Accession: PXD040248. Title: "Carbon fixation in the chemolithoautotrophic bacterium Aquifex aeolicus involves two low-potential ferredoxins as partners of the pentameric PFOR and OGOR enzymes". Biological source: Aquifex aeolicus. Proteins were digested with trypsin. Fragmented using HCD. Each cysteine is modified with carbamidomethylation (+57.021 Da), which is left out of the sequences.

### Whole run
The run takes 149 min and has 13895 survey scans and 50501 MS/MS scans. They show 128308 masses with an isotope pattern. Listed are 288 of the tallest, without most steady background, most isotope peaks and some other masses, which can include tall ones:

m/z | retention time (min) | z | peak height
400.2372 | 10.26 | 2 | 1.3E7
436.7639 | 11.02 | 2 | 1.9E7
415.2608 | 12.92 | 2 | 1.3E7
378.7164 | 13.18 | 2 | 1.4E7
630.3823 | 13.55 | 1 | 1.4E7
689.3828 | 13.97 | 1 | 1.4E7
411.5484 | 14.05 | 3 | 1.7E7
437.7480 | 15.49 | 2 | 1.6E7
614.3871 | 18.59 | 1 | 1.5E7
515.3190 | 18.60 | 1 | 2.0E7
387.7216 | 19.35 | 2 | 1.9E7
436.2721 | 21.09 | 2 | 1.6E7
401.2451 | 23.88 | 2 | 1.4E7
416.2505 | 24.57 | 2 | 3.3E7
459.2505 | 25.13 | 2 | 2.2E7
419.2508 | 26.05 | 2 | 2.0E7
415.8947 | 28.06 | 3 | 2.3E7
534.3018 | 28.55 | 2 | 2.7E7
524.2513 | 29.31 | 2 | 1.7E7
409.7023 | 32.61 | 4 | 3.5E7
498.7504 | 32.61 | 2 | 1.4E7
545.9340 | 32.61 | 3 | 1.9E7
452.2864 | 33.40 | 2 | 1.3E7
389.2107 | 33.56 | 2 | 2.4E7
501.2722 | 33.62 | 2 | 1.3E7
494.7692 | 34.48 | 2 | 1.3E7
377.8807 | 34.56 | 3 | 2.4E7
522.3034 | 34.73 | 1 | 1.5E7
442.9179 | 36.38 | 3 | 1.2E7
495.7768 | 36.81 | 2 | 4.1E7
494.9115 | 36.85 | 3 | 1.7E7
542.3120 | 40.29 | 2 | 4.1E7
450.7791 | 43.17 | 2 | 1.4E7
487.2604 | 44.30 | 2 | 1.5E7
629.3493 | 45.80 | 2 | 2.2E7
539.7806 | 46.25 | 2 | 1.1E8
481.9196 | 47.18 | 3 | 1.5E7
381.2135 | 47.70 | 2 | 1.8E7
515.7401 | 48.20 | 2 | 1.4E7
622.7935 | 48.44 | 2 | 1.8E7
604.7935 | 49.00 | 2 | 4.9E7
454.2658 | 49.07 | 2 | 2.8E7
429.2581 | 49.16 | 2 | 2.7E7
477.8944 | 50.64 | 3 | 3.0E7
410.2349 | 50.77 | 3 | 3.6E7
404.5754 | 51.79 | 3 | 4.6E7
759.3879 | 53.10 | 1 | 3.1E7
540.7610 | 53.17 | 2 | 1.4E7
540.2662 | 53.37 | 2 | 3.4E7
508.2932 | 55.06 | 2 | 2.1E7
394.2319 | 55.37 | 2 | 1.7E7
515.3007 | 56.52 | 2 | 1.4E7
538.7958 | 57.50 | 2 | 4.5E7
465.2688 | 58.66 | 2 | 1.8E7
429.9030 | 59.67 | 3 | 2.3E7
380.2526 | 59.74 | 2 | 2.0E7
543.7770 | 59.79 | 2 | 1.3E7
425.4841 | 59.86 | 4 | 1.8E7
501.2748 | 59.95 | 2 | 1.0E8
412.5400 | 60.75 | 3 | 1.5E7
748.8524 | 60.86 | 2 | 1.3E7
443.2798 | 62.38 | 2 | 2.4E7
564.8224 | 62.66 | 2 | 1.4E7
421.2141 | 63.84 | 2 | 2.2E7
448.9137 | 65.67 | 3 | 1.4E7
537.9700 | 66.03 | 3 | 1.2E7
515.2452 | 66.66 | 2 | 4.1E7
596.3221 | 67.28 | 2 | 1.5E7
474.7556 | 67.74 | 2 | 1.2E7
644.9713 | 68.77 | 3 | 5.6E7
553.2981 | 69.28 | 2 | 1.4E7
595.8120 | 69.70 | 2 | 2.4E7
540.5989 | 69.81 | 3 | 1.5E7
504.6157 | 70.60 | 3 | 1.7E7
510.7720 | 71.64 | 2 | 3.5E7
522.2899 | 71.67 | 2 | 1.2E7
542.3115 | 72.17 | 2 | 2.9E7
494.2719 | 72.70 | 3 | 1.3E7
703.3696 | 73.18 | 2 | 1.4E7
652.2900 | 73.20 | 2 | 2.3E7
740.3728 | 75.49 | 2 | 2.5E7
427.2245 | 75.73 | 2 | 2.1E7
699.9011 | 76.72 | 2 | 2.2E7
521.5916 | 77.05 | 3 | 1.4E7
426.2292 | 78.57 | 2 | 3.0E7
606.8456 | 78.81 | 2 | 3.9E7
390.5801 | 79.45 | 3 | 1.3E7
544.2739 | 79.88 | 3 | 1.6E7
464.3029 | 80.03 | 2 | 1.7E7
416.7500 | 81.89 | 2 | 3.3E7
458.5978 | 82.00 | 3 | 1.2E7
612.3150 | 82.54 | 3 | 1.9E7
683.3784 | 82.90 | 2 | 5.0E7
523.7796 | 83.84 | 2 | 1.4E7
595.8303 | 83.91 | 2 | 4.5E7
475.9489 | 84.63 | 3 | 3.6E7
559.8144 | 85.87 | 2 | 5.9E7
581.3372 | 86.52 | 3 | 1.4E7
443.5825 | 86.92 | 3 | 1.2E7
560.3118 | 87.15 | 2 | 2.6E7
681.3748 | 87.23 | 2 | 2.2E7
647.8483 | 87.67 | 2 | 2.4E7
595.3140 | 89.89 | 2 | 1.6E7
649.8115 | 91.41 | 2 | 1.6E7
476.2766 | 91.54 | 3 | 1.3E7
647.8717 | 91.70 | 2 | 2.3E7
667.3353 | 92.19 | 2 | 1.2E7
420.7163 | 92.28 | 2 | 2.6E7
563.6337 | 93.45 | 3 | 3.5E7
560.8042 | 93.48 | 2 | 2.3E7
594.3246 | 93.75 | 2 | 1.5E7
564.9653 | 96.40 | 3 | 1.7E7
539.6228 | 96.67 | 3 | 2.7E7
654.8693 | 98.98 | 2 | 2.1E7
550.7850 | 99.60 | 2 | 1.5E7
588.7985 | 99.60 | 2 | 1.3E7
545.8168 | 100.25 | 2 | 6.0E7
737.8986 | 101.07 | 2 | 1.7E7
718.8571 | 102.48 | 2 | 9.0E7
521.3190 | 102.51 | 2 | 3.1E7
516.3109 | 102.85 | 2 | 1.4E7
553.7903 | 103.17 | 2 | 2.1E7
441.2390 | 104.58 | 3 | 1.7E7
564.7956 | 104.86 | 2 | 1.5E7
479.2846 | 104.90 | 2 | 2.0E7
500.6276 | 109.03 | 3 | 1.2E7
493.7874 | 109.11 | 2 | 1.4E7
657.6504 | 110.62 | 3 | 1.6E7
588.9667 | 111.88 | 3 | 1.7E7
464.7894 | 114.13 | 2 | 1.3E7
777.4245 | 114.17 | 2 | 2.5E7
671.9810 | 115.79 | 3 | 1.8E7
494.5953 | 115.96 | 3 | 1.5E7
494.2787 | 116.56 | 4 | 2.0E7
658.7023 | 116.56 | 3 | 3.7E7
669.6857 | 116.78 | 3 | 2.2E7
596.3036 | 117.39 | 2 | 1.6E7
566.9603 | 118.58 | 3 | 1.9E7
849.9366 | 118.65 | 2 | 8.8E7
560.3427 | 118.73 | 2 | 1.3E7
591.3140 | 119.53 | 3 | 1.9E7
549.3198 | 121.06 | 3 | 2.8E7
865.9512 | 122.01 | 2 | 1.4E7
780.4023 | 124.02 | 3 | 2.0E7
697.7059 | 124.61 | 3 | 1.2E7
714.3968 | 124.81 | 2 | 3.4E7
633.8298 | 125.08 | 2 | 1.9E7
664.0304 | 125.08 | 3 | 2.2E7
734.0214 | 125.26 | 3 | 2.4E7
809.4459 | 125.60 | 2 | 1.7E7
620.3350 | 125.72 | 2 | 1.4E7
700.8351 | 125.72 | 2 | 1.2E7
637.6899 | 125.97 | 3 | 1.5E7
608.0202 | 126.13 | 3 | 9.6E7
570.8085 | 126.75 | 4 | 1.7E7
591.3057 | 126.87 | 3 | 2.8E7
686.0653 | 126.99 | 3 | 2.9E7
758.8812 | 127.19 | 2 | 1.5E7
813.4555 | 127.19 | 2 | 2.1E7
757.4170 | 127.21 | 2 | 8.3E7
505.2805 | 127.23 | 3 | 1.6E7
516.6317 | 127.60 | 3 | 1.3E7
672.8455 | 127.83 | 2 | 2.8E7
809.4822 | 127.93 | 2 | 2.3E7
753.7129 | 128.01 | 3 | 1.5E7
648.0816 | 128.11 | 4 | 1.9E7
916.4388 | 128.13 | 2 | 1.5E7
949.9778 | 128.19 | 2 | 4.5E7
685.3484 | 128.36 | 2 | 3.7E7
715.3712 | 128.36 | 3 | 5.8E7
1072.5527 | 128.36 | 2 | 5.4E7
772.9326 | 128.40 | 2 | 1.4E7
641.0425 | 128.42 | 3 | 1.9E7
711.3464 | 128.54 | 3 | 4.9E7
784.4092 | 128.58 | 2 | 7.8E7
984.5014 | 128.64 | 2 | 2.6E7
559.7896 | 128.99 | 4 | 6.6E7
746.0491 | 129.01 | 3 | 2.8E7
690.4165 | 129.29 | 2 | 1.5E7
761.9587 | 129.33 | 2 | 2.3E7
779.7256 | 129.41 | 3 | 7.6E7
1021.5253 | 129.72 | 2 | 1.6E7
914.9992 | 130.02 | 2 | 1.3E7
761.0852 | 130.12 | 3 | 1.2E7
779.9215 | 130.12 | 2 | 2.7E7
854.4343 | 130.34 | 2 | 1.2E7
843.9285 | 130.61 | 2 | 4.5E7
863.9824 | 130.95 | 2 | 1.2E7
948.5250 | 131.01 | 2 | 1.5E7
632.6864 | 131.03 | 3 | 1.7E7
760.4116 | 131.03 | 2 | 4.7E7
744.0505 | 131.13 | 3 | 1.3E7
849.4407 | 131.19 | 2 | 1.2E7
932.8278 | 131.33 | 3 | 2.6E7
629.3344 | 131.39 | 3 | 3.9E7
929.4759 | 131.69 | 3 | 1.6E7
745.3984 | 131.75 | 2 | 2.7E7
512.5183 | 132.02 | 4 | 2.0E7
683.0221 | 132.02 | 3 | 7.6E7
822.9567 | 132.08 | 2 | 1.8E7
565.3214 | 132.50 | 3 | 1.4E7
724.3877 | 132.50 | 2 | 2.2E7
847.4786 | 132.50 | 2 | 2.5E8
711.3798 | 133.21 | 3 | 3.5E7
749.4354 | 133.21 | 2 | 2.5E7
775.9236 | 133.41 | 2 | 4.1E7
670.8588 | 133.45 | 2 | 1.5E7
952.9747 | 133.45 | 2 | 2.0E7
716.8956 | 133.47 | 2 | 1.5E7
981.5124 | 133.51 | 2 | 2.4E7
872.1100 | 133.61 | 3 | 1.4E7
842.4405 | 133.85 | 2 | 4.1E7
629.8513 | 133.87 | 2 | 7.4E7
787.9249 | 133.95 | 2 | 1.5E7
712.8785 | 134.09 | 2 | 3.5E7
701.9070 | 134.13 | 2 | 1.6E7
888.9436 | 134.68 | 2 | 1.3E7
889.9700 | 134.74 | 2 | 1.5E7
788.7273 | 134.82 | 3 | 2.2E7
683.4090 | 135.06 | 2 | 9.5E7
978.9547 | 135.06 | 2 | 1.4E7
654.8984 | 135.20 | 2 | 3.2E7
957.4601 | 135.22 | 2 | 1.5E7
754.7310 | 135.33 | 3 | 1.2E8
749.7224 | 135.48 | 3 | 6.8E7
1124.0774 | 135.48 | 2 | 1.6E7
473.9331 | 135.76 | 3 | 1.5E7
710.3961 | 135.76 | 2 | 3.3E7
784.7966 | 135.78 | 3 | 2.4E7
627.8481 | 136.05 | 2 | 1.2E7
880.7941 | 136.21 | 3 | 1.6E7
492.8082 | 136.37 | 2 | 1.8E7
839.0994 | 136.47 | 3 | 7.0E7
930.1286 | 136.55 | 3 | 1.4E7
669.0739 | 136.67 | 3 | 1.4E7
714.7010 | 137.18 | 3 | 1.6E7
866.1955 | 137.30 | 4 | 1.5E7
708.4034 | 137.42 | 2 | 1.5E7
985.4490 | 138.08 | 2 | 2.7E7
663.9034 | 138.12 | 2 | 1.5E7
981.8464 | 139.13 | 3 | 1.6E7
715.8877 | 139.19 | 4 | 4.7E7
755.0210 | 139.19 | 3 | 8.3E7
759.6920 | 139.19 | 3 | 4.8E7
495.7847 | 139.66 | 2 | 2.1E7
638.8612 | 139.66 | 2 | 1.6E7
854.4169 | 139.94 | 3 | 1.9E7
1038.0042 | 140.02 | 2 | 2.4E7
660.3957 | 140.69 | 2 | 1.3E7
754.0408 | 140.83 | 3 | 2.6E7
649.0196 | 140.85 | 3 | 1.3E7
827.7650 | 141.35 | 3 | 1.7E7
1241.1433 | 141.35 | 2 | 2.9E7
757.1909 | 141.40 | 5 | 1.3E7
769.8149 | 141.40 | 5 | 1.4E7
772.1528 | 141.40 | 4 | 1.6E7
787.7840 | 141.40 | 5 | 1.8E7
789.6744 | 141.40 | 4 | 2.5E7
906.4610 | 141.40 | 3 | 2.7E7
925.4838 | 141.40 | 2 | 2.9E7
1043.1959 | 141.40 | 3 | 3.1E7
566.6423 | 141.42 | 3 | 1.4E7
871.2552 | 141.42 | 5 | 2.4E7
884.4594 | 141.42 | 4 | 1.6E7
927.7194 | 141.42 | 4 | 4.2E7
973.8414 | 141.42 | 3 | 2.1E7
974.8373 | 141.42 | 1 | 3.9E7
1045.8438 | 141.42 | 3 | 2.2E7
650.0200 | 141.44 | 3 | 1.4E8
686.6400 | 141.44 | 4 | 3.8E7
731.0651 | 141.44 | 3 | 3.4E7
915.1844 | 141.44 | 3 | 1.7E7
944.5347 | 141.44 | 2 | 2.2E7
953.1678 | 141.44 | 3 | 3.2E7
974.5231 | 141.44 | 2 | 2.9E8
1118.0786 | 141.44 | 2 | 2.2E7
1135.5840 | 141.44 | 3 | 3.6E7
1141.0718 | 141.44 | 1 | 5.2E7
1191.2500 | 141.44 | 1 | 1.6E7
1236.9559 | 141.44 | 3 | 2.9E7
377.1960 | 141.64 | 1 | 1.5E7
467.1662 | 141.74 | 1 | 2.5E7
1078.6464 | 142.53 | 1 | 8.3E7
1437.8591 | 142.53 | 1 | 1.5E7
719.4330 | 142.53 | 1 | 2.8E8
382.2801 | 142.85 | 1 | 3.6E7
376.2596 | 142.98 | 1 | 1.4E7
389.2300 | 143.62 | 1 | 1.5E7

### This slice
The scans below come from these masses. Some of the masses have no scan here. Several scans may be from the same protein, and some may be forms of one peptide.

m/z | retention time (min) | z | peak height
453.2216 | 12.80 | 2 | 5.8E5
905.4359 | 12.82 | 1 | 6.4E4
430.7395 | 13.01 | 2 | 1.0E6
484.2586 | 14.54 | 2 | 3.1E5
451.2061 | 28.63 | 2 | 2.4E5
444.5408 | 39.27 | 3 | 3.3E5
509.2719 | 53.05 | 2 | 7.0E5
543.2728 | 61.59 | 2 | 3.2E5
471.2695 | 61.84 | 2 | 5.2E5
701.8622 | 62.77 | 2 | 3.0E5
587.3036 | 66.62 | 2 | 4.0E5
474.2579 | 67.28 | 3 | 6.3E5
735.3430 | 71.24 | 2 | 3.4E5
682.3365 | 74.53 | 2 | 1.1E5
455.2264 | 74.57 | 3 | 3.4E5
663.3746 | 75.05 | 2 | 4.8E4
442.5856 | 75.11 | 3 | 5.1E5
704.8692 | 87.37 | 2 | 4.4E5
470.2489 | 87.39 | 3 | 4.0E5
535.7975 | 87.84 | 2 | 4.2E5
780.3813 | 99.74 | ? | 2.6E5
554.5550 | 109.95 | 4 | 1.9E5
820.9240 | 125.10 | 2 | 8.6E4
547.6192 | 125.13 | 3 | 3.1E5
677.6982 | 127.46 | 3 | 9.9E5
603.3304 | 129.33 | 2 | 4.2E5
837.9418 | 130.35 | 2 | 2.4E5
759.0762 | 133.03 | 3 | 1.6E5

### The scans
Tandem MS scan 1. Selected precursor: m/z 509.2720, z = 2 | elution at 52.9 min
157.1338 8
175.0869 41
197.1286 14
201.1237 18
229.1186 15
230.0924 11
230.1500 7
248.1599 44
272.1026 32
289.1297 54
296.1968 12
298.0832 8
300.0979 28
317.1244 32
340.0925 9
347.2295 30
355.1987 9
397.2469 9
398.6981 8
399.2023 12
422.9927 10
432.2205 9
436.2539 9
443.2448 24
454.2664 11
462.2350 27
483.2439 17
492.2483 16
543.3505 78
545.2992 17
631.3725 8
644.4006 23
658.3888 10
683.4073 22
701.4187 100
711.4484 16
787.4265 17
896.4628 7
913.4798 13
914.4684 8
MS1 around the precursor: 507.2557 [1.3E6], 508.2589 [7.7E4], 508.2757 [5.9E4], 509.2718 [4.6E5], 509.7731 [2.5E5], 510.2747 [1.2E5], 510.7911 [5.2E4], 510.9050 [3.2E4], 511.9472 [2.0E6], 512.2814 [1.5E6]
Ions assigned: 432.2205 -> y4; 545.2992 -> y5 +I; 658.3888 -> y6 +I; 787.4265 -> y7 +E; 229.1186 -> b2 +VE; 201.1237 -> a2
Ranked matches:
* VEEIIEAGR isolated at M+2 (70%)
* other (30%)
Protein: Methylthioribulose-1-phosphate dehydratase (mtnB, O67788), if the peptide is right

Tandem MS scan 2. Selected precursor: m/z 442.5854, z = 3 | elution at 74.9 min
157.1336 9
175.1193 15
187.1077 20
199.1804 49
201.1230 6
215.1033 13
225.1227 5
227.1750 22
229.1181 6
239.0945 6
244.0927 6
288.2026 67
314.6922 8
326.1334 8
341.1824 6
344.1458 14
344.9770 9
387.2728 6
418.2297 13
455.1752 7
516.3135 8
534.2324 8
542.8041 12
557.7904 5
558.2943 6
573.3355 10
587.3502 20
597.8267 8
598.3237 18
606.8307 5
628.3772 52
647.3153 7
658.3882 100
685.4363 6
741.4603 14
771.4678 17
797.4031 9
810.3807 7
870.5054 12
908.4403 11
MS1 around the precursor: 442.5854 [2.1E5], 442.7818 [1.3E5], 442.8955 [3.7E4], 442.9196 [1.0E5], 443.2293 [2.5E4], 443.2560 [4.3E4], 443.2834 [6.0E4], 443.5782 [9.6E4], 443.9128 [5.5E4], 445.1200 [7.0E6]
Ions assigned: 175.1193 -> y1 +R; 288.2026 -> y2 +I; 628.3772 -> y5 +PKD; 314.6922 -> y5++; 741.4603 -> y6 +L; 870.5054 -> y7 +E; 542.8041 -> y9++ +DV; 606.8307 -> y10++ +Q; 597.8267 -> y10-H2O++; 598.3237 -> y10-NH3++; 225.1227 -> b2-NH3; 326.1334 -> internal DVE-H2O; 341.1824 -> internal PKD; 344.1458 -> internal DVE
Ranked matches:
* IQDVELPKDIR (99%)
Protein: ATP-dependent dethiobiotin synthetase BioD (bioD, O66832)
Probably co-isolated: LLAAEIVR, charge 2, m/z 442.78; its peaks: 227.1750 -> b2; 387.2728 -> y3; 516.3135 -> y4; 587.3502 -> y5; 658.3882 -> y6; 771.4678 -> y7

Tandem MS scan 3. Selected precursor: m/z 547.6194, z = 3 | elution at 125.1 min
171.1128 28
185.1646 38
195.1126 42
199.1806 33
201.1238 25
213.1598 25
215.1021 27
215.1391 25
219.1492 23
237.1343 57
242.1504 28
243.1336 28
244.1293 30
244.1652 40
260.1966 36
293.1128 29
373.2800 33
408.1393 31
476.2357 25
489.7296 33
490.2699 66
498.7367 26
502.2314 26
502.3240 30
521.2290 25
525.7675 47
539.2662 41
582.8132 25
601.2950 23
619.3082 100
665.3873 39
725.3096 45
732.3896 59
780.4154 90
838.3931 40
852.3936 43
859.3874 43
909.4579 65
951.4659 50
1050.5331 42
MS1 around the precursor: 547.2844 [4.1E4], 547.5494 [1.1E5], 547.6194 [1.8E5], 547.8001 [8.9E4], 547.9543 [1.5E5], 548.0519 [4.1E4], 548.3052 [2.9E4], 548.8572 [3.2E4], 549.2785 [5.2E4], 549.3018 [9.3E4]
Ions assigned: 260.1966 -> y2 +LK; 373.2800 -> y3 +L; 502.3240 -> y4 +E; 665.3873 -> y5 +Y; 780.4154 -> y6 +D; 909.4579 -> y7 +E; 244.1293 -> b2 +KD; 490.2699 -> b4 +FV; 619.3082 -> b5 +E; 732.3896 -> b6 +L; 601.2950 -> b5-H2O; 408.1393 -> internal EDY
Ranked matches:
* KDFVELEDYELLK (99%)
Protein: Methylthioribulose-1-phosphate dehydratase (mtnB, O67788)
Probably co-isolated: VAALVEAGVDVIVVDTAHGHSK, charge 4, m/z 547.55; its peaks: 171.1128 -> b2; 242.1504 -> b3; 852.3936 -> y8; 951.4659 -> y9; 1050.5331 -> y10

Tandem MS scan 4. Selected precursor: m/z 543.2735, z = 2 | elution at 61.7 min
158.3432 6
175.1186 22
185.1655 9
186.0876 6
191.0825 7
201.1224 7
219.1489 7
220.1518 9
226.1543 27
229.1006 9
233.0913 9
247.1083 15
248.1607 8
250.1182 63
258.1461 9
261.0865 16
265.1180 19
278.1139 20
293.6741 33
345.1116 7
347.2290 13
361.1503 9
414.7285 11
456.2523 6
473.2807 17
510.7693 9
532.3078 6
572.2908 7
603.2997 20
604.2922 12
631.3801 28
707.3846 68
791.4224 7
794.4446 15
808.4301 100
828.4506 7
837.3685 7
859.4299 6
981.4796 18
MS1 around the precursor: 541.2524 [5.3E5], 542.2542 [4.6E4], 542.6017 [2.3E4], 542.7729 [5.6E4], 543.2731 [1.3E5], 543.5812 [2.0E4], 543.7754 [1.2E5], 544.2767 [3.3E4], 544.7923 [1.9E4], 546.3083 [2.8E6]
Ions assigned: 175.1186 -> y1 +R; 473.2807 -> y4 +NLA; 707.3846 -> y6 +YA; 808.4301 -> y7 +T; 278.1139 -> b2 +NY; 456.2523 -> y4-NH3; 261.0865 -> b2-NH3; 361.1503 -> b3-H2O; 250.1182 -> a2; 186.0876 -> internal AN; 247.1083 -> internal YT-H2O; 265.1180 -> internal YT
Ranked matches:
* NYTYANLAR (98%)
Protein: ATP-dependent dethiobiotin synthetase BioD (bioD, O66832)

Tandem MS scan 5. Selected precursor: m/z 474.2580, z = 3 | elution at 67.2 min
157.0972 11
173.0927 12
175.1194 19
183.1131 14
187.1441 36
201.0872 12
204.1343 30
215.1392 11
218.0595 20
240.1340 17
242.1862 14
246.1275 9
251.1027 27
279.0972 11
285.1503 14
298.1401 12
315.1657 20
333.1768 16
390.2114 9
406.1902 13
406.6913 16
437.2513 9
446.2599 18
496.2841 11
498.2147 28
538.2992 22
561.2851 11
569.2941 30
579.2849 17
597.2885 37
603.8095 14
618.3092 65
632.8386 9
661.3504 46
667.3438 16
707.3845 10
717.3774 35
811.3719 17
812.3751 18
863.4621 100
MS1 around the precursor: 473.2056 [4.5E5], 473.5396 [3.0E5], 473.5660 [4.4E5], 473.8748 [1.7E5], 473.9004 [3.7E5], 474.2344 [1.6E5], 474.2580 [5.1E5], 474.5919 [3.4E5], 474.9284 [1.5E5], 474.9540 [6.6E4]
Ions assigned: 175.1194 -> y1 +R; 437.2513 -> y3 +YV; 538.2992 -> y4 +T; 667.3438 -> y5 +E; 863.4621 -> y7 +PV; 496.2841 -> y8++ +K; 632.8386 -> y10++ +CL; 661.3504 -> y11++ +G; 157.0972 -> b2 +VG
Ranked matches:
* VGCLKPVETYVR (99%)
Protein: ATP-dependent dethiobiotin synthetase BioD (bioD, O66832)

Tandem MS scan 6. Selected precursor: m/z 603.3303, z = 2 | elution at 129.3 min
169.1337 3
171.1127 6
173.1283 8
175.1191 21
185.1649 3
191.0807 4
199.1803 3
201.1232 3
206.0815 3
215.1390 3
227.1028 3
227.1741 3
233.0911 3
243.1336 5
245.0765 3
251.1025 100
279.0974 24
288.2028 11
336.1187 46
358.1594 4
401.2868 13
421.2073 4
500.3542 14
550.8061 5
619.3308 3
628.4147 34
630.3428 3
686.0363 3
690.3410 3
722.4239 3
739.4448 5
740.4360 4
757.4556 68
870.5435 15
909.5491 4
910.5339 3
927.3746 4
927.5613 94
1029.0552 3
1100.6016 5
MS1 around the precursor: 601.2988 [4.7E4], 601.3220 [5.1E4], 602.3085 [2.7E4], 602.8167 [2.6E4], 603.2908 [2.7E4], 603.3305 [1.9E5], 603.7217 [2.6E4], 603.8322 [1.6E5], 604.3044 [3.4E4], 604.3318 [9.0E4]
Ions assigned: 175.1191 -> y1 +R; 288.2028 -> y2 +L; 401.2868 -> y3 +L; 500.3542 -> y4 +V; 628.4147 -> y5 +Q; 757.4556 -> y6 +E; 870.5435 -> y7 +L; 927.5613 -> y8 +G; 279.0974 -> b2 +DY; 336.1187 -> b3 +G; 739.4448 -> y6-H2O; 740.4360 -> y6-NH3; 909.5491 -> y8-H2O; 910.5339 -> y8-NH3; 251.1025 -> a2; 171.1127 -> internal GL; 199.1803 -> internal LL-CO; 215.1390 -> internal LE-CO; 227.1741 -> internal LL; 243.1336 -> internal LE
Ranked matches:
* DYGLEQVLLR (99%)
Protein: Adhesion B (yfeA, O66870)

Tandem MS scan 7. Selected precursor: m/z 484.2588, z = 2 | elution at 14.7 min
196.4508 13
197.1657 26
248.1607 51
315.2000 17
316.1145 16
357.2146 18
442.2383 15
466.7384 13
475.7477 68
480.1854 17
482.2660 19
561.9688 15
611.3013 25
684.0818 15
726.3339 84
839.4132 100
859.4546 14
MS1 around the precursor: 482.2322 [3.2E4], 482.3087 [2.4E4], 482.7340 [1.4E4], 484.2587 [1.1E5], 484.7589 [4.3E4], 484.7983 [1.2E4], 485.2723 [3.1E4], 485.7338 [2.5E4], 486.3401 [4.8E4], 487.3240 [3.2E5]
Ions assigned: 248.1607 -> y2 +TK; 482.2660 -> y4 +AY; 611.3013 -> y5 +E; 726.3339 -> y6 +D; 839.4132 -> y7 +L; 357.2146 -> b3 +KLD; 475.7477 -> precursor-NH3++; 316.1145 -> internal DEA
Ranked matches:
* KLDEAYTK (99%)
Protein: Adhesion B (yfeA, O66870)

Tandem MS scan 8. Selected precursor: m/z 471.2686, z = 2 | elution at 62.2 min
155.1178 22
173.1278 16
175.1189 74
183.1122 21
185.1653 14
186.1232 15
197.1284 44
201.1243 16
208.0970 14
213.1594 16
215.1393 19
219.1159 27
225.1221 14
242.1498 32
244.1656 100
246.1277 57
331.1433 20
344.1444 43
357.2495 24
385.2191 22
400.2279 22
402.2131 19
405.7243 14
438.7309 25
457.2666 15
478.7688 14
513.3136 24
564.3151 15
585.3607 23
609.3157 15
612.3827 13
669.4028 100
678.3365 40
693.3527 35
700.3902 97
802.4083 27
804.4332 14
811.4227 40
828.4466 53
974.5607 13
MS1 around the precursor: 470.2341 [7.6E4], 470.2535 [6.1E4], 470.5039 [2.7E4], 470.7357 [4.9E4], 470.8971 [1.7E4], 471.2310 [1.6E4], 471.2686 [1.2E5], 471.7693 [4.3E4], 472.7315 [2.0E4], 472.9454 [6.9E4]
Ions assigned: 244.1656 -> y2 +PK; 357.2495 -> y3 +L; 585.3607 -> y5 +VE; 700.3902 -> y6 +D; 828.4466 -> y7 +Q; 242.1498 -> b2 +IQ; 811.4227 -> y7-NH3; 405.7243 -> y7-H2O++; 225.1221 -> b2-NH3; 344.1444 -> internal DVE
Ranked matches:
* IQDVELPK (99%)
Protein: ATP-dependent dethiobiotin synthetase BioD (bioD, O66832)

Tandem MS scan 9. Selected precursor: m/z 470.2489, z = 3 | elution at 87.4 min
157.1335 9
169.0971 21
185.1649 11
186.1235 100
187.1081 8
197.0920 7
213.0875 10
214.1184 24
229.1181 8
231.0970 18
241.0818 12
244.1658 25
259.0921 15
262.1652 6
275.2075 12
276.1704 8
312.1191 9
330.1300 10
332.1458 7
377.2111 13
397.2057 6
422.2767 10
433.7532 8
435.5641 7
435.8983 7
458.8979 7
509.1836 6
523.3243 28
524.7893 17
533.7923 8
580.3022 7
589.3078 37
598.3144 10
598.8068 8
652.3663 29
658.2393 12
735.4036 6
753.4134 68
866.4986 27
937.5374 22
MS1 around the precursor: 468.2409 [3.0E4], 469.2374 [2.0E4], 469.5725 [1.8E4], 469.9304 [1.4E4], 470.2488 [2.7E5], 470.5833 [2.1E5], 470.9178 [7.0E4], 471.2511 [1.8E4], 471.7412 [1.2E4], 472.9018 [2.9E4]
Ions assigned: 275.2075 -> y2 +KK; 422.2767 -> y3 +F; 523.3243 -> y4 +T; 262.1652 -> y4++; 652.3663 -> y5 +E; 753.4134 -> y6 +T; 377.2111 -> y6++; 866.4986 -> y7 +L; 433.7532 -> y7++; 937.5374 -> y8 +A; 533.7923 -> y9++ +E; 598.3144 -> y10++ +E; 214.1184 -> b2 +NV; 735.4036 -> y6-H2O; 524.7893 -> y9-H2O++; 589.3078 -> y10-H2O++; 197.0920 -> b2-NH3; 186.1235 -> a2; 213.0875 -> internal TE-H2O; 229.1181 -> internal VE; 231.0970 -> internal TE; 241.0818 -> internal EE-H2O; 259.0921 -> internal EE; 276.1704 -> internal FK; 312.1191 -> internal EEA-H2O; 330.1300 -> internal EEA; 332.1458 -> internal TET
Ranked matches:
* NVEEALTETFKK (99%)
Protein: Adhesion B (yfeA, O66870)

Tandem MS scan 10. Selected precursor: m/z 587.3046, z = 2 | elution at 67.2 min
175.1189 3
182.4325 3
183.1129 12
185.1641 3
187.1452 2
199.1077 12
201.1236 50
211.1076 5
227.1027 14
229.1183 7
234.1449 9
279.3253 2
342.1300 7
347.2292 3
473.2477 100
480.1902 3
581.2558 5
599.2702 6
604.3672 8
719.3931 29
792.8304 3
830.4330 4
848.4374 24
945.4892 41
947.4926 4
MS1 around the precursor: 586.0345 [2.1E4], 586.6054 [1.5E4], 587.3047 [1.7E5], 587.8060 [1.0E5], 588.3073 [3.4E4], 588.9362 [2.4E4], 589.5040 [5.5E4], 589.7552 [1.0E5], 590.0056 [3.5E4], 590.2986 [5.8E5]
Ions assigned: 234.1449 -> y2 +SK; 347.2292 -> y3 +L; 604.3672 -> y6 +GSL; 719.3931 -> y7 +D; 848.4374 -> y8 +E; 945.4892 -> y9 +P; 473.2477 -> y9++; 229.1183 -> b2 +EV; 830.4330 -> y8-H2O; 211.1076 -> b2-H2O; 201.1236 -> a2; 199.1077 -> internal PE-CO; 227.1027 -> internal PE; 342.1300 -> internal PED; 599.2702 -> internal PEDGSL
Ranked matches:
* EVPEDGSLLSK (99%)
Protein: ATP-dependent dethiobiotin synthetase BioD (bioD, O66832)

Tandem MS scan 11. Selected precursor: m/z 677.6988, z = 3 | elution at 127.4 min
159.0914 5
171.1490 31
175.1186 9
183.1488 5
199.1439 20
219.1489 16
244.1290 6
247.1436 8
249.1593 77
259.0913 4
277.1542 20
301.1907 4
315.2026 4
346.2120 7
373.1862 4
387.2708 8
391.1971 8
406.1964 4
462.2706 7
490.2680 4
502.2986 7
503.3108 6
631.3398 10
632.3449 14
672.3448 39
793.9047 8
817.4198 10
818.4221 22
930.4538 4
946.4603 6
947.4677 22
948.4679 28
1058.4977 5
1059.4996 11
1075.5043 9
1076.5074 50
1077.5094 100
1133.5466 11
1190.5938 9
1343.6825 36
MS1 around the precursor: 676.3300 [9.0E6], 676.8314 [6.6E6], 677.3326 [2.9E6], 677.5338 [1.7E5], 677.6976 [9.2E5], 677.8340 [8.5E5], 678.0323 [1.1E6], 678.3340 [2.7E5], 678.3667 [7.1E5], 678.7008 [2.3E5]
Ions assigned: 1133.5466 -> y9; 1343.6825 -> y11 +PL; 672.3448 -> y11++; 793.9047 -> y14++ +SGV; 199.1439 -> b2 +VV; 346.2120 -> b3 +F; 930.4538 -> y7-NH3; 1059.4996 -> y8-NH3; 171.1490 -> a2; 244.1290 -> internal VSG; 391.1971 -> internal FVSG; 159.0914 -> Imm-W
Ranked matches:
* VVFVSGVPLGEWEEKVEK (90%)
Protein: Adhesion B (yfeA, O66870)
Probably co-isolated: YIEEWEDLVR, charge 2, m/z 676.33; its peaks: 175.1186 -> y1; 277.1542 -> b2; 387.2708 -> y3; 406.1964 -> b3; 502.2986 -> y4; 631.3398 -> y5; 817.4198 -> y6; 946.4603 -> y7; 1075.5043 -> y8

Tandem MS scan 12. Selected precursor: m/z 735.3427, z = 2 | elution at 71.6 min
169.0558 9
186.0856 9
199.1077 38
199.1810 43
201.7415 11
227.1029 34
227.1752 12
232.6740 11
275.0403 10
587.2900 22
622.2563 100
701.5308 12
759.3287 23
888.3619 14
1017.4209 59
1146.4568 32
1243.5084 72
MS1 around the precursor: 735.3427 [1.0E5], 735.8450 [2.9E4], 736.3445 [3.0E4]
Ions assigned: 759.3287 -> y6; 888.3619 -> y7 +E; 1017.4209 -> y8 +E; 1146.4568 -> y9 +E; 1243.5084 -> y10 +P; 622.2563 -> y10++; 227.1752 -> b2 +II; 199.1810 -> a2; 199.1077 -> internal PE-CO; 227.1029 -> internal PE
Ranked matches:
* IIPEEEGDNYYK (99%)
Protein: Adhesion B (yfeA, O66870)

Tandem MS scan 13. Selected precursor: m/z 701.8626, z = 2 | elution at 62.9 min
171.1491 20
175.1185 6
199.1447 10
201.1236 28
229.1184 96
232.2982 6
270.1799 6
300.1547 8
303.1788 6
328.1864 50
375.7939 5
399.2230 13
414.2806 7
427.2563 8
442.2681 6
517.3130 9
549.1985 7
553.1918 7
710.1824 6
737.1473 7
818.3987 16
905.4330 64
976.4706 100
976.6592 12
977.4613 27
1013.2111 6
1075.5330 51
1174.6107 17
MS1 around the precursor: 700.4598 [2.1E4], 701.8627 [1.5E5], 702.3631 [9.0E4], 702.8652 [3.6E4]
Ions assigned: nothing assigned
Ranked matches: none found

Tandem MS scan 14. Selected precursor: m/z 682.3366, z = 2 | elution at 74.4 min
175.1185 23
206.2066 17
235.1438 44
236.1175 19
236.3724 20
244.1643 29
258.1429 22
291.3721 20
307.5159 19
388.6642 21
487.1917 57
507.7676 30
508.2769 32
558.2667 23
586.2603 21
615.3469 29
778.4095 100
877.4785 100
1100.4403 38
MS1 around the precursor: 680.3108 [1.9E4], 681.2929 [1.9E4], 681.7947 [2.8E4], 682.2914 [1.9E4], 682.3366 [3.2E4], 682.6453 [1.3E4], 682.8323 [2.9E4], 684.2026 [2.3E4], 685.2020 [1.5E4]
Ions assigned: 175.1185 -> y1 +R; 615.3469 -> y5; 778.4095 -> y6 +Y; 877.4785 -> y7 +V; 507.7676 -> y8++ +H; 487.1917 -> b4; 586.2603 -> b5 +V; 558.2667 -> a5
Ranked matches:
* ADYHVYELTPR (99%)
Protein: Adhesion B (yfeA, O66870)

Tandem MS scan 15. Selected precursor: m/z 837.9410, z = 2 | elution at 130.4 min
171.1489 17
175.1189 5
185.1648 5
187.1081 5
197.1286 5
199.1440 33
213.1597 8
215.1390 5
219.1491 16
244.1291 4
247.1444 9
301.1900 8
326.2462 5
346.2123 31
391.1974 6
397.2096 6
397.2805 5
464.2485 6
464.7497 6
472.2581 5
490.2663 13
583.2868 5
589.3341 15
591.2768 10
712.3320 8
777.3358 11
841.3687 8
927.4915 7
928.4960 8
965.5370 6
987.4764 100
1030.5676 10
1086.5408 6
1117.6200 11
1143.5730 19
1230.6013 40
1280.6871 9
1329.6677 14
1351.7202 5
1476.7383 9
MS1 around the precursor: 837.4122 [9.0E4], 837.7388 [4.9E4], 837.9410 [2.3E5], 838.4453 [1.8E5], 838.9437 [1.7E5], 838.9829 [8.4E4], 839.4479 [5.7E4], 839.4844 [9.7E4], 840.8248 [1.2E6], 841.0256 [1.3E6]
Relative to scan 11, the neutral mass is about 356.21 Da lighter. Shared peaks include scan 11's b2 and b3. Shifted by that mass: scan 11's y9 to 777.3358 (y6 here), y11 to 987.4764 (y8 here).
Ions assigned: 591.2768 -> y4; 777.3358 -> y6 +GE; 987.4764 -> y8 +PL; 1086.5408 -> y9 +V; 1143.5730 -> y10 +G; 1230.6013 -> y11 +S; 1329.6677 -> y12 +V; 1476.7383 -> y13 +F; 199.1440 -> b2 +VV; 346.2123 -> b3 +F; 589.3341 -> b6 +VSG; 171.1489 -> a2; 187.1081 -> internal VS; 197.1286 -> internal VP; 219.1491 -> internal VF-CO; 244.1291 -> internal VSG; 247.1444 -> internal VF; 391.1974 -> internal FVSG; 397.2096 -> internal PLGE; 583.2868 -> internal PLGEW; 712.3320 -> internal PLGEWE
Ranked matches:
* VVFVSGVPLGEWEEK (99%)
Protein: Adhesion B (yfeA, O66870)

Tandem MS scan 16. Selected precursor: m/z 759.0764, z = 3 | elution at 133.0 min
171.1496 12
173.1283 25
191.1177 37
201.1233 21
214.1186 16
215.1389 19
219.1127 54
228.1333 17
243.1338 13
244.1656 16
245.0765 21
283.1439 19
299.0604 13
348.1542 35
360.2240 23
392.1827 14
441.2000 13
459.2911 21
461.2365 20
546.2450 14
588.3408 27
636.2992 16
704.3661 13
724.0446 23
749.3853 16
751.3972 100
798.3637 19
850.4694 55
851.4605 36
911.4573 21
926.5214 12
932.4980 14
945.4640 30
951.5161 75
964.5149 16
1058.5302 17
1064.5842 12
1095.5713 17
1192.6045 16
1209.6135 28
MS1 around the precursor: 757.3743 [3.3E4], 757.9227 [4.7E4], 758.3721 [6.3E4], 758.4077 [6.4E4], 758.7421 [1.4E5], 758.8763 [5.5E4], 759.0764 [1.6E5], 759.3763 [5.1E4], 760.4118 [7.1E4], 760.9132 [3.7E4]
Ions assigned: 360.2240 -> y3 +NVK; 459.2911 -> y4 +V; 588.3408 -> y5 +E; 751.3972 -> y6 +Y; 850.4694 -> y7 +V; 951.5161 -> y8 +T; 1064.5842 -> y9 +I; 219.1127 -> b2 +FA; 348.1542 -> b3 +E; 461.2365 -> b4 +I; 932.4980 -> b8; 1095.5713 -> b9 +Y; 1209.6135 -> b10 +N; 1192.6045 -> b10-NH3; 191.1177 -> a2; 173.1283 -> internal TV-CO; 201.1233 -> internal TV; 214.1186 -> internal VN; 215.1389 -> internal IT; 228.1333 -> internal NI; 243.1338 -> internal EI; 392.1827 -> internal VYE
Ranked matches:
* FAEILKETYNITVYEVNVK isolated at M+2 (99%)
Protein: Adhesion B (yfeA, O66870)

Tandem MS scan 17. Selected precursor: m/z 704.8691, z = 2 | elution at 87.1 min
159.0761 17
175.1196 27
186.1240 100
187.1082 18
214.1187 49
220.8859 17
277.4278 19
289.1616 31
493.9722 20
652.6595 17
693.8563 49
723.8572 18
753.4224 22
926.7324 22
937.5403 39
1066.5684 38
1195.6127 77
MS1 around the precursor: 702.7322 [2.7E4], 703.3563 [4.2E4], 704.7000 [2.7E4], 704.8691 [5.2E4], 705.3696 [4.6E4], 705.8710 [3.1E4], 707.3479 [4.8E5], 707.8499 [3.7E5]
Same neutral mass as scan 9, in a different charge state and at about the same time. Shared peaks include scan 9's b2, y6 and y8.
Ions assigned: 753.4224 -> y6; 937.5403 -> y8 +AL; 1066.5684 -> y9 +E; 1195.6127 -> y10 +E; 214.1187 -> b2 +NV; 186.1240 -> a2
Ranked matches:
* NVEEALTETFKK (90%)
Protein: Adhesion B (yfeA, O66870)

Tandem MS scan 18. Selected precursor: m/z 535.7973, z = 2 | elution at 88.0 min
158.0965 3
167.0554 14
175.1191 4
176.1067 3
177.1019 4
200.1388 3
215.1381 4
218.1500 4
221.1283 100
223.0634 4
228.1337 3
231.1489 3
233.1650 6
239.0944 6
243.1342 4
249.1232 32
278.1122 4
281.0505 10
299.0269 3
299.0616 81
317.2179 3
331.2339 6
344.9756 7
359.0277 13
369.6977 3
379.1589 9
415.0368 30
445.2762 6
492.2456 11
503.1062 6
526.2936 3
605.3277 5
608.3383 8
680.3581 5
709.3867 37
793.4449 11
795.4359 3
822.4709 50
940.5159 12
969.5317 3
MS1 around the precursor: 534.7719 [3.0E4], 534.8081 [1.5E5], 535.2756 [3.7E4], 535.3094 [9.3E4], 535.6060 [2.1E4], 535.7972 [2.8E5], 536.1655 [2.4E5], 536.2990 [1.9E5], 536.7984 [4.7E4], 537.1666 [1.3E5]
Ions assigned: 218.1500 -> y2 +AK; 331.2339 -> y3 +L; 445.2762 -> y4 +N; 608.3383 -> y5 +Y; 709.3867 -> y6 +T; 822.4709 -> y7 +I; 969.5317 -> y8 +F; 249.1232 -> b2 +TF; 200.1388 -> y2-H2O; 221.1283 -> a2; 215.1381 -> internal IT; 228.1337 -> internal NL; 278.1122 -> internal YN; 379.1589 -> internal TYN; 492.2456 -> internal ITYN
Ranked matches:
* TFITYNLAK (99%)
Protein: ATP-dependent dethiobiotin synthetase BioD (bioD, O66832)
Probably co-isolated: KFLSEFGIK, charge 2, m/z 534.81; its peaks: 317.2179 -> y3; 605.3277 -> b5; 680.3581 -> y6; 793.4449 -> y7; 940.5159 -> y8

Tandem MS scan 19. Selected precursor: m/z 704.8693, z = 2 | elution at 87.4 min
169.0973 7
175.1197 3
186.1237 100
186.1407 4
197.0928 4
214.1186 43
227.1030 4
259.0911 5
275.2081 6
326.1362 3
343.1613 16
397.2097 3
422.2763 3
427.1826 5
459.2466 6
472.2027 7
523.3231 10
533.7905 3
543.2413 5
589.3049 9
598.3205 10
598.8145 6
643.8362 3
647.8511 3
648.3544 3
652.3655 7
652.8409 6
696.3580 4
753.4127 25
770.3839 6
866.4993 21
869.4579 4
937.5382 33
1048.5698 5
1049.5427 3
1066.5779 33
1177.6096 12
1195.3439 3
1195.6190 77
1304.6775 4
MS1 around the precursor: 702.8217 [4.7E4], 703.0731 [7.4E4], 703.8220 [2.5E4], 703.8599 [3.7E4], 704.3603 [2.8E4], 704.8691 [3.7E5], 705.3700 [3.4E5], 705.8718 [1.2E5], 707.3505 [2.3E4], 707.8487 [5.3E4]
The same precursor as scan 17 and at about the same time. Shared peaks include scan 17's b2, y6, y8, y9 and y10.
Ions assigned: 275.2081 -> y2 +KK; 422.2763 -> y3 +F; 523.3231 -> y4 +T; 652.3655 -> y5 +E; 753.4127 -> y6 +T; 866.4993 -> y7 +L; 937.5382 -> y8 +A; 1066.5779 -> y9 +E; 533.7905 -> y9++; 1195.6190 -> y10 +E; 598.3205 -> y10++; 647.8511 -> y11++ +V; 214.1186 -> b2 +NV; 343.1613 -> b3 +E; 472.2027 -> b4 +E; 543.2413 -> b5 +A; 1048.5698 -> y9-H2O; 1049.5427 -> y9-NH3; 1177.6096 -> y10-H2O; 589.3049 -> y10-H2O++; 197.0928 -> b2-NH3; 326.1362 -> b3-NH3; 186.1237 -> a2; 696.3580 -> precursor-NH3++; 259.0911 -> internal EE; 648.3544 -> y11++ isotope
Ranked matches:
* NVEEALTETFKK (99%)
Protein: Adhesion B (yfeA, O66870)

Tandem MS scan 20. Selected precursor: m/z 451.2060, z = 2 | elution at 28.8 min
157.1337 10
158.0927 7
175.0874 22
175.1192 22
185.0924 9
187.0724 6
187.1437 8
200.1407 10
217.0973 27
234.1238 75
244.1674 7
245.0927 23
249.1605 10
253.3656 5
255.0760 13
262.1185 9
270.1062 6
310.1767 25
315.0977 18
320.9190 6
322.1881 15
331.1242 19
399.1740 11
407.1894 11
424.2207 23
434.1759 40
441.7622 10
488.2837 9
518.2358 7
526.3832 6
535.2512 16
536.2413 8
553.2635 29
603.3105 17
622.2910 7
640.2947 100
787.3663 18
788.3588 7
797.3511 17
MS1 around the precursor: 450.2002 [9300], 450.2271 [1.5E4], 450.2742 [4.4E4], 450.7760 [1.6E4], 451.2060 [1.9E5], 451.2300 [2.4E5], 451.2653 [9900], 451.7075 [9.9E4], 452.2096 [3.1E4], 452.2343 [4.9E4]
Ions assigned: 310.1767 -> y2 +YK; 424.2207 -> y3 +N; 553.2635 -> y4 +E; 640.2947 -> y5 +S; 787.3663 -> y6 +F; 262.1185 -> b2 +NF; 407.1894 -> y3-NH3; 535.2512 -> y4-H2O; 536.2413 -> y4-NH3; 622.2910 -> y5-H2O; 245.0927 -> b2-NH3; 234.1238 -> a2; 331.1242 -> internal SEN
Ranked matches:
* NFSENYK (99%)
Protein: Adhesion B (yfeA, O66870)

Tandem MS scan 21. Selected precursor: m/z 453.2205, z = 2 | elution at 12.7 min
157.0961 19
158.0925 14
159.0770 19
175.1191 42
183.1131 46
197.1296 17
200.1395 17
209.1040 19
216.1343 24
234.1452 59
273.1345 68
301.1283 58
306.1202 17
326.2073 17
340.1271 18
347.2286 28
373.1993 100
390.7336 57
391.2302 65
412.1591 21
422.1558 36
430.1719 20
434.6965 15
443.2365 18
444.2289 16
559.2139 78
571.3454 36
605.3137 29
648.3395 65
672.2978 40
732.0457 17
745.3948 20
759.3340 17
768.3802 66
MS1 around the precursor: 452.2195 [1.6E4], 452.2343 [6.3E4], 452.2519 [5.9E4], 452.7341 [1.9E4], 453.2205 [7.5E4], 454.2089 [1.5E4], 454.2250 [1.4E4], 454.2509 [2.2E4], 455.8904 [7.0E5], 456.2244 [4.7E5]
Ions assigned: 234.1452 -> y2 +SK; 347.2286 -> y3 +L; 605.3137 -> y5 +EE; 768.3802 -> y6 +Y; 301.1283 -> b2 +HY; 430.1719 -> b3 +E; 559.2139 -> b4 +E; 672.2978 -> b5 +L; 759.3340 -> b6 +S; 216.1343 -> y2-H2O; 412.1591 -> b3-H2O; 273.1345 -> a2; 422.1558 -> internal YEE
Ranked matches:
* HYEELSK (99%)
Protein: ATP-dependent dethiobiotin synthetase BioD (bioD, O66832)

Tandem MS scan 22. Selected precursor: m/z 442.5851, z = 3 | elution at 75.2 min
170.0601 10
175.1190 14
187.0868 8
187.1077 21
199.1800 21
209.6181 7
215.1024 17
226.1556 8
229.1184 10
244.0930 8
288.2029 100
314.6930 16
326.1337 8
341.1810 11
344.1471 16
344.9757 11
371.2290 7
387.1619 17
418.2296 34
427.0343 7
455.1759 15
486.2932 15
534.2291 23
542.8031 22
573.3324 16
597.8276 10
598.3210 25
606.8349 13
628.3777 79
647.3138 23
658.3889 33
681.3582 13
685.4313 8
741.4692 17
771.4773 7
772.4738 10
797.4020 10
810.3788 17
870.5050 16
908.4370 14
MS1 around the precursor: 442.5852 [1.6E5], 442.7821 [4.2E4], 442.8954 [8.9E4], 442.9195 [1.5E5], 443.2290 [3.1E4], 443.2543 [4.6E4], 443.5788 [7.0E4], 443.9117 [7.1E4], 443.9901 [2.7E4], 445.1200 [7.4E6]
Same precursor as scan 2 and at about the same time. Shared peaks include that scan's y1, y2, y5, y5++, y6, y7, y9++ and y10++.
Ions assigned: 175.1190 -> y1 +R; 288.2029 -> y2 +I; 628.3777 -> y5 +PKD; 314.6930 -> y5++; 741.4692 -> y6 +L; 870.5050 -> y7 +E; 542.8031 -> y9++ +DV; 606.8349 -> y10++ +Q; 597.8276 -> y10-H2O++; 598.3210 -> y10-NH3++; 187.1077 -> internal DV-CO; 215.1024 -> internal DV; 226.1556 -> internal PK; 229.1184 -> internal VE; 244.0930 -> internal QD; 326.1337 -> internal DVE-H2O; 341.1810 -> internal PKD; 344.1471 -> internal DVE
Ranked matches:
* IQDVELPKDIR (99%)
Protein: ATP-dependent dethiobiotin synthetase BioD (bioD, O66832)

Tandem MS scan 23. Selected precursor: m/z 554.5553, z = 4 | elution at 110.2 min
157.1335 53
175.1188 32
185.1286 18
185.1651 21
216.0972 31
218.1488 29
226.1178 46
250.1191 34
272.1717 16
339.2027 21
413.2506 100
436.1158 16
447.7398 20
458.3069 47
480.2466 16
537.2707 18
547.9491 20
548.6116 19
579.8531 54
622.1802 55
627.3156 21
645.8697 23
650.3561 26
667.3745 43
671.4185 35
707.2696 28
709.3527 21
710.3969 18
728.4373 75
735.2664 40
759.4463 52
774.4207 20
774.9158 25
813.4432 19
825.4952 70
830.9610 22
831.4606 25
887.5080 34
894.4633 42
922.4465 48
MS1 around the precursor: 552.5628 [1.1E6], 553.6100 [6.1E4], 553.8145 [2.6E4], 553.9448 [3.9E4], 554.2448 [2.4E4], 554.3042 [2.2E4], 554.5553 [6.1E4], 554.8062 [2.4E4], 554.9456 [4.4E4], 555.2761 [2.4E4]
Ions assigned: 175.1188 -> y1 +R; 272.1717 -> y2 +P; 759.4463 -> y6; 579.8531 -> y10++; 774.4207 -> y13++ +EEM; 830.9610 -> y14++ +I; 887.5080 -> y15++ +I; 216.0972 -> b2 +TN; 667.3745 -> b6; 537.2707 -> b5-NH3; 650.3561 -> b6-NH3; 339.2027 -> internal PQI; 774.9158 -> y13++ isotope; 831.4606 -> y14++ isotope
Ranked matches:
* TNPQIIEEMTGIKPYKVPR isolated at M+1 (90%)
Protein: ATP-dependent dethiobiotin synthetase BioD (bioD, O66832)

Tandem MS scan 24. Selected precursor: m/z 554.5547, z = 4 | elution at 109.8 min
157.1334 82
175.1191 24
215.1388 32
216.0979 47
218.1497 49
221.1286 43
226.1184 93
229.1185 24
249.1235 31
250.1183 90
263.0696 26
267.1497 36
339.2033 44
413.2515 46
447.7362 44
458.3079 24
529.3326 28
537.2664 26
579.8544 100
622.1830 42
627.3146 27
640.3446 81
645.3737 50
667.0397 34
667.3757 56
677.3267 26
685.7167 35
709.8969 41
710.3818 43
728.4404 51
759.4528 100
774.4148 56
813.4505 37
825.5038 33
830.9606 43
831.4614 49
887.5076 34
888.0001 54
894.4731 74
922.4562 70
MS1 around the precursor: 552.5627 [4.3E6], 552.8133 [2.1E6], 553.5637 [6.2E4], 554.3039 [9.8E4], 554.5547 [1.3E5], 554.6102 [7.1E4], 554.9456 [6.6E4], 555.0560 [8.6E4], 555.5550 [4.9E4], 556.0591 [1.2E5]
Ions assigned: 175.1191 -> y1 +R; 759.4528 -> y6; 529.3326 -> y9++ +GIK; 579.8544 -> y10++ +T; 645.3737 -> y11++ +M; 709.8969 -> y12++ +E; 774.4148 -> y13++ +E; 830.9606 -> y14++ +I; 887.5076 -> y15++ +I; 667.0397 -> y17+++ +PQ; 216.0979 -> b2 +TN; 667.3757 -> b6; 537.2664 -> b5-NH3; 339.2033 -> internal PQI; 831.4614 -> y14++ isotope
Ranked matches:
* TNPQIIEEMTGIKPYKVPR isolated at M+1 (99%)
Protein: ATP-dependent dethiobiotin synthetase BioD (bioD, O66832)

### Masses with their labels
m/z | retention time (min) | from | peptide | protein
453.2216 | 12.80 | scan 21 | HYEELSK | bioD
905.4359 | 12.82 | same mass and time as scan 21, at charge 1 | HYEELSK | bioD
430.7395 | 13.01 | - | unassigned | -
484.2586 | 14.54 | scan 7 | KLDEAYTK | yfeA
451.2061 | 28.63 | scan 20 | NFSENYK | yfeA
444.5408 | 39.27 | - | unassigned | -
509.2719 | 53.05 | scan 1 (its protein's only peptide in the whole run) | VEEIIEAGR isolated at M+2 (uncertain) | mtnB, if the peptide is right (rests on one peptide)
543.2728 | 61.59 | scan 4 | NYTYANLAR | bioD
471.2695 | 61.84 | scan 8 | IQDVELPK | bioD
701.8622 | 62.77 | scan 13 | unassigned | -
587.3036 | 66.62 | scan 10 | EVPEDGSLLSK | bioD
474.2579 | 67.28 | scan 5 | VGCLKPVETYVR | bioD
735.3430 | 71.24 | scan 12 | IIPEEEGDNYYK | yfeA
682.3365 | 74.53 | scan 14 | ADYHVYELTPR | yfeA
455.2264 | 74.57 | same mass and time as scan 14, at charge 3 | ADYHVYELTPR | yfeA
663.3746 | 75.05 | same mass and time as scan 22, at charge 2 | IQDVELPKDIR | bioD
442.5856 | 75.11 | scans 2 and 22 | IQDVELPKDIR | bioD
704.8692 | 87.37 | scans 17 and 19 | NVEEALTETFKK | yfeA
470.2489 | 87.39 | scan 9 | NVEEALTETFKK | yfeA
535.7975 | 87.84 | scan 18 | TFITYNLAK | bioD
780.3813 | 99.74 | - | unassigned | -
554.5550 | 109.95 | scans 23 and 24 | TNPQIIEEMTGIKPYKVPR isolated at M+1 | bioD
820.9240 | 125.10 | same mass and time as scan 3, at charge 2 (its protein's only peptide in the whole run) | KDFVELEDYELLK | mtnB (rests on one peptide)
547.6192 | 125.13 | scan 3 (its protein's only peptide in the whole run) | KDFVELEDYELLK | mtnB (rests on one peptide)
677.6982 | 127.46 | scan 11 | VVFVSGVPLGEWEEKVEK | yfeA
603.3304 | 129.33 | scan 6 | DYGLEQVLLR | yfeA
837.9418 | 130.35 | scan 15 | VVFVSGVPLGEWEEK | yfeA
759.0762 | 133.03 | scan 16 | FAEILKETYNITVYEVNVK isolated at M+2 | yfeA

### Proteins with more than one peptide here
- Scans 2, 4, 5, 8, 10, 18, 21, 22, 23 and 24: 8 peptides of ATP-dependent dethiobiotin synthetase BioD (bioD, O66832). These scans cover residues 15-23, 32-54, 93-99, 119-127 and 178-207 of its 220 residues.
- Scans 6, 7, 9, 11, 12, 14, 15, 16, 17, 19 and 20: 9 peptides of Adhesion B (yfeA, O66870). These scans cover residues 50-60, 70-87, 129-147, 155-162, 185-194 and 232-262 of its 278 residues.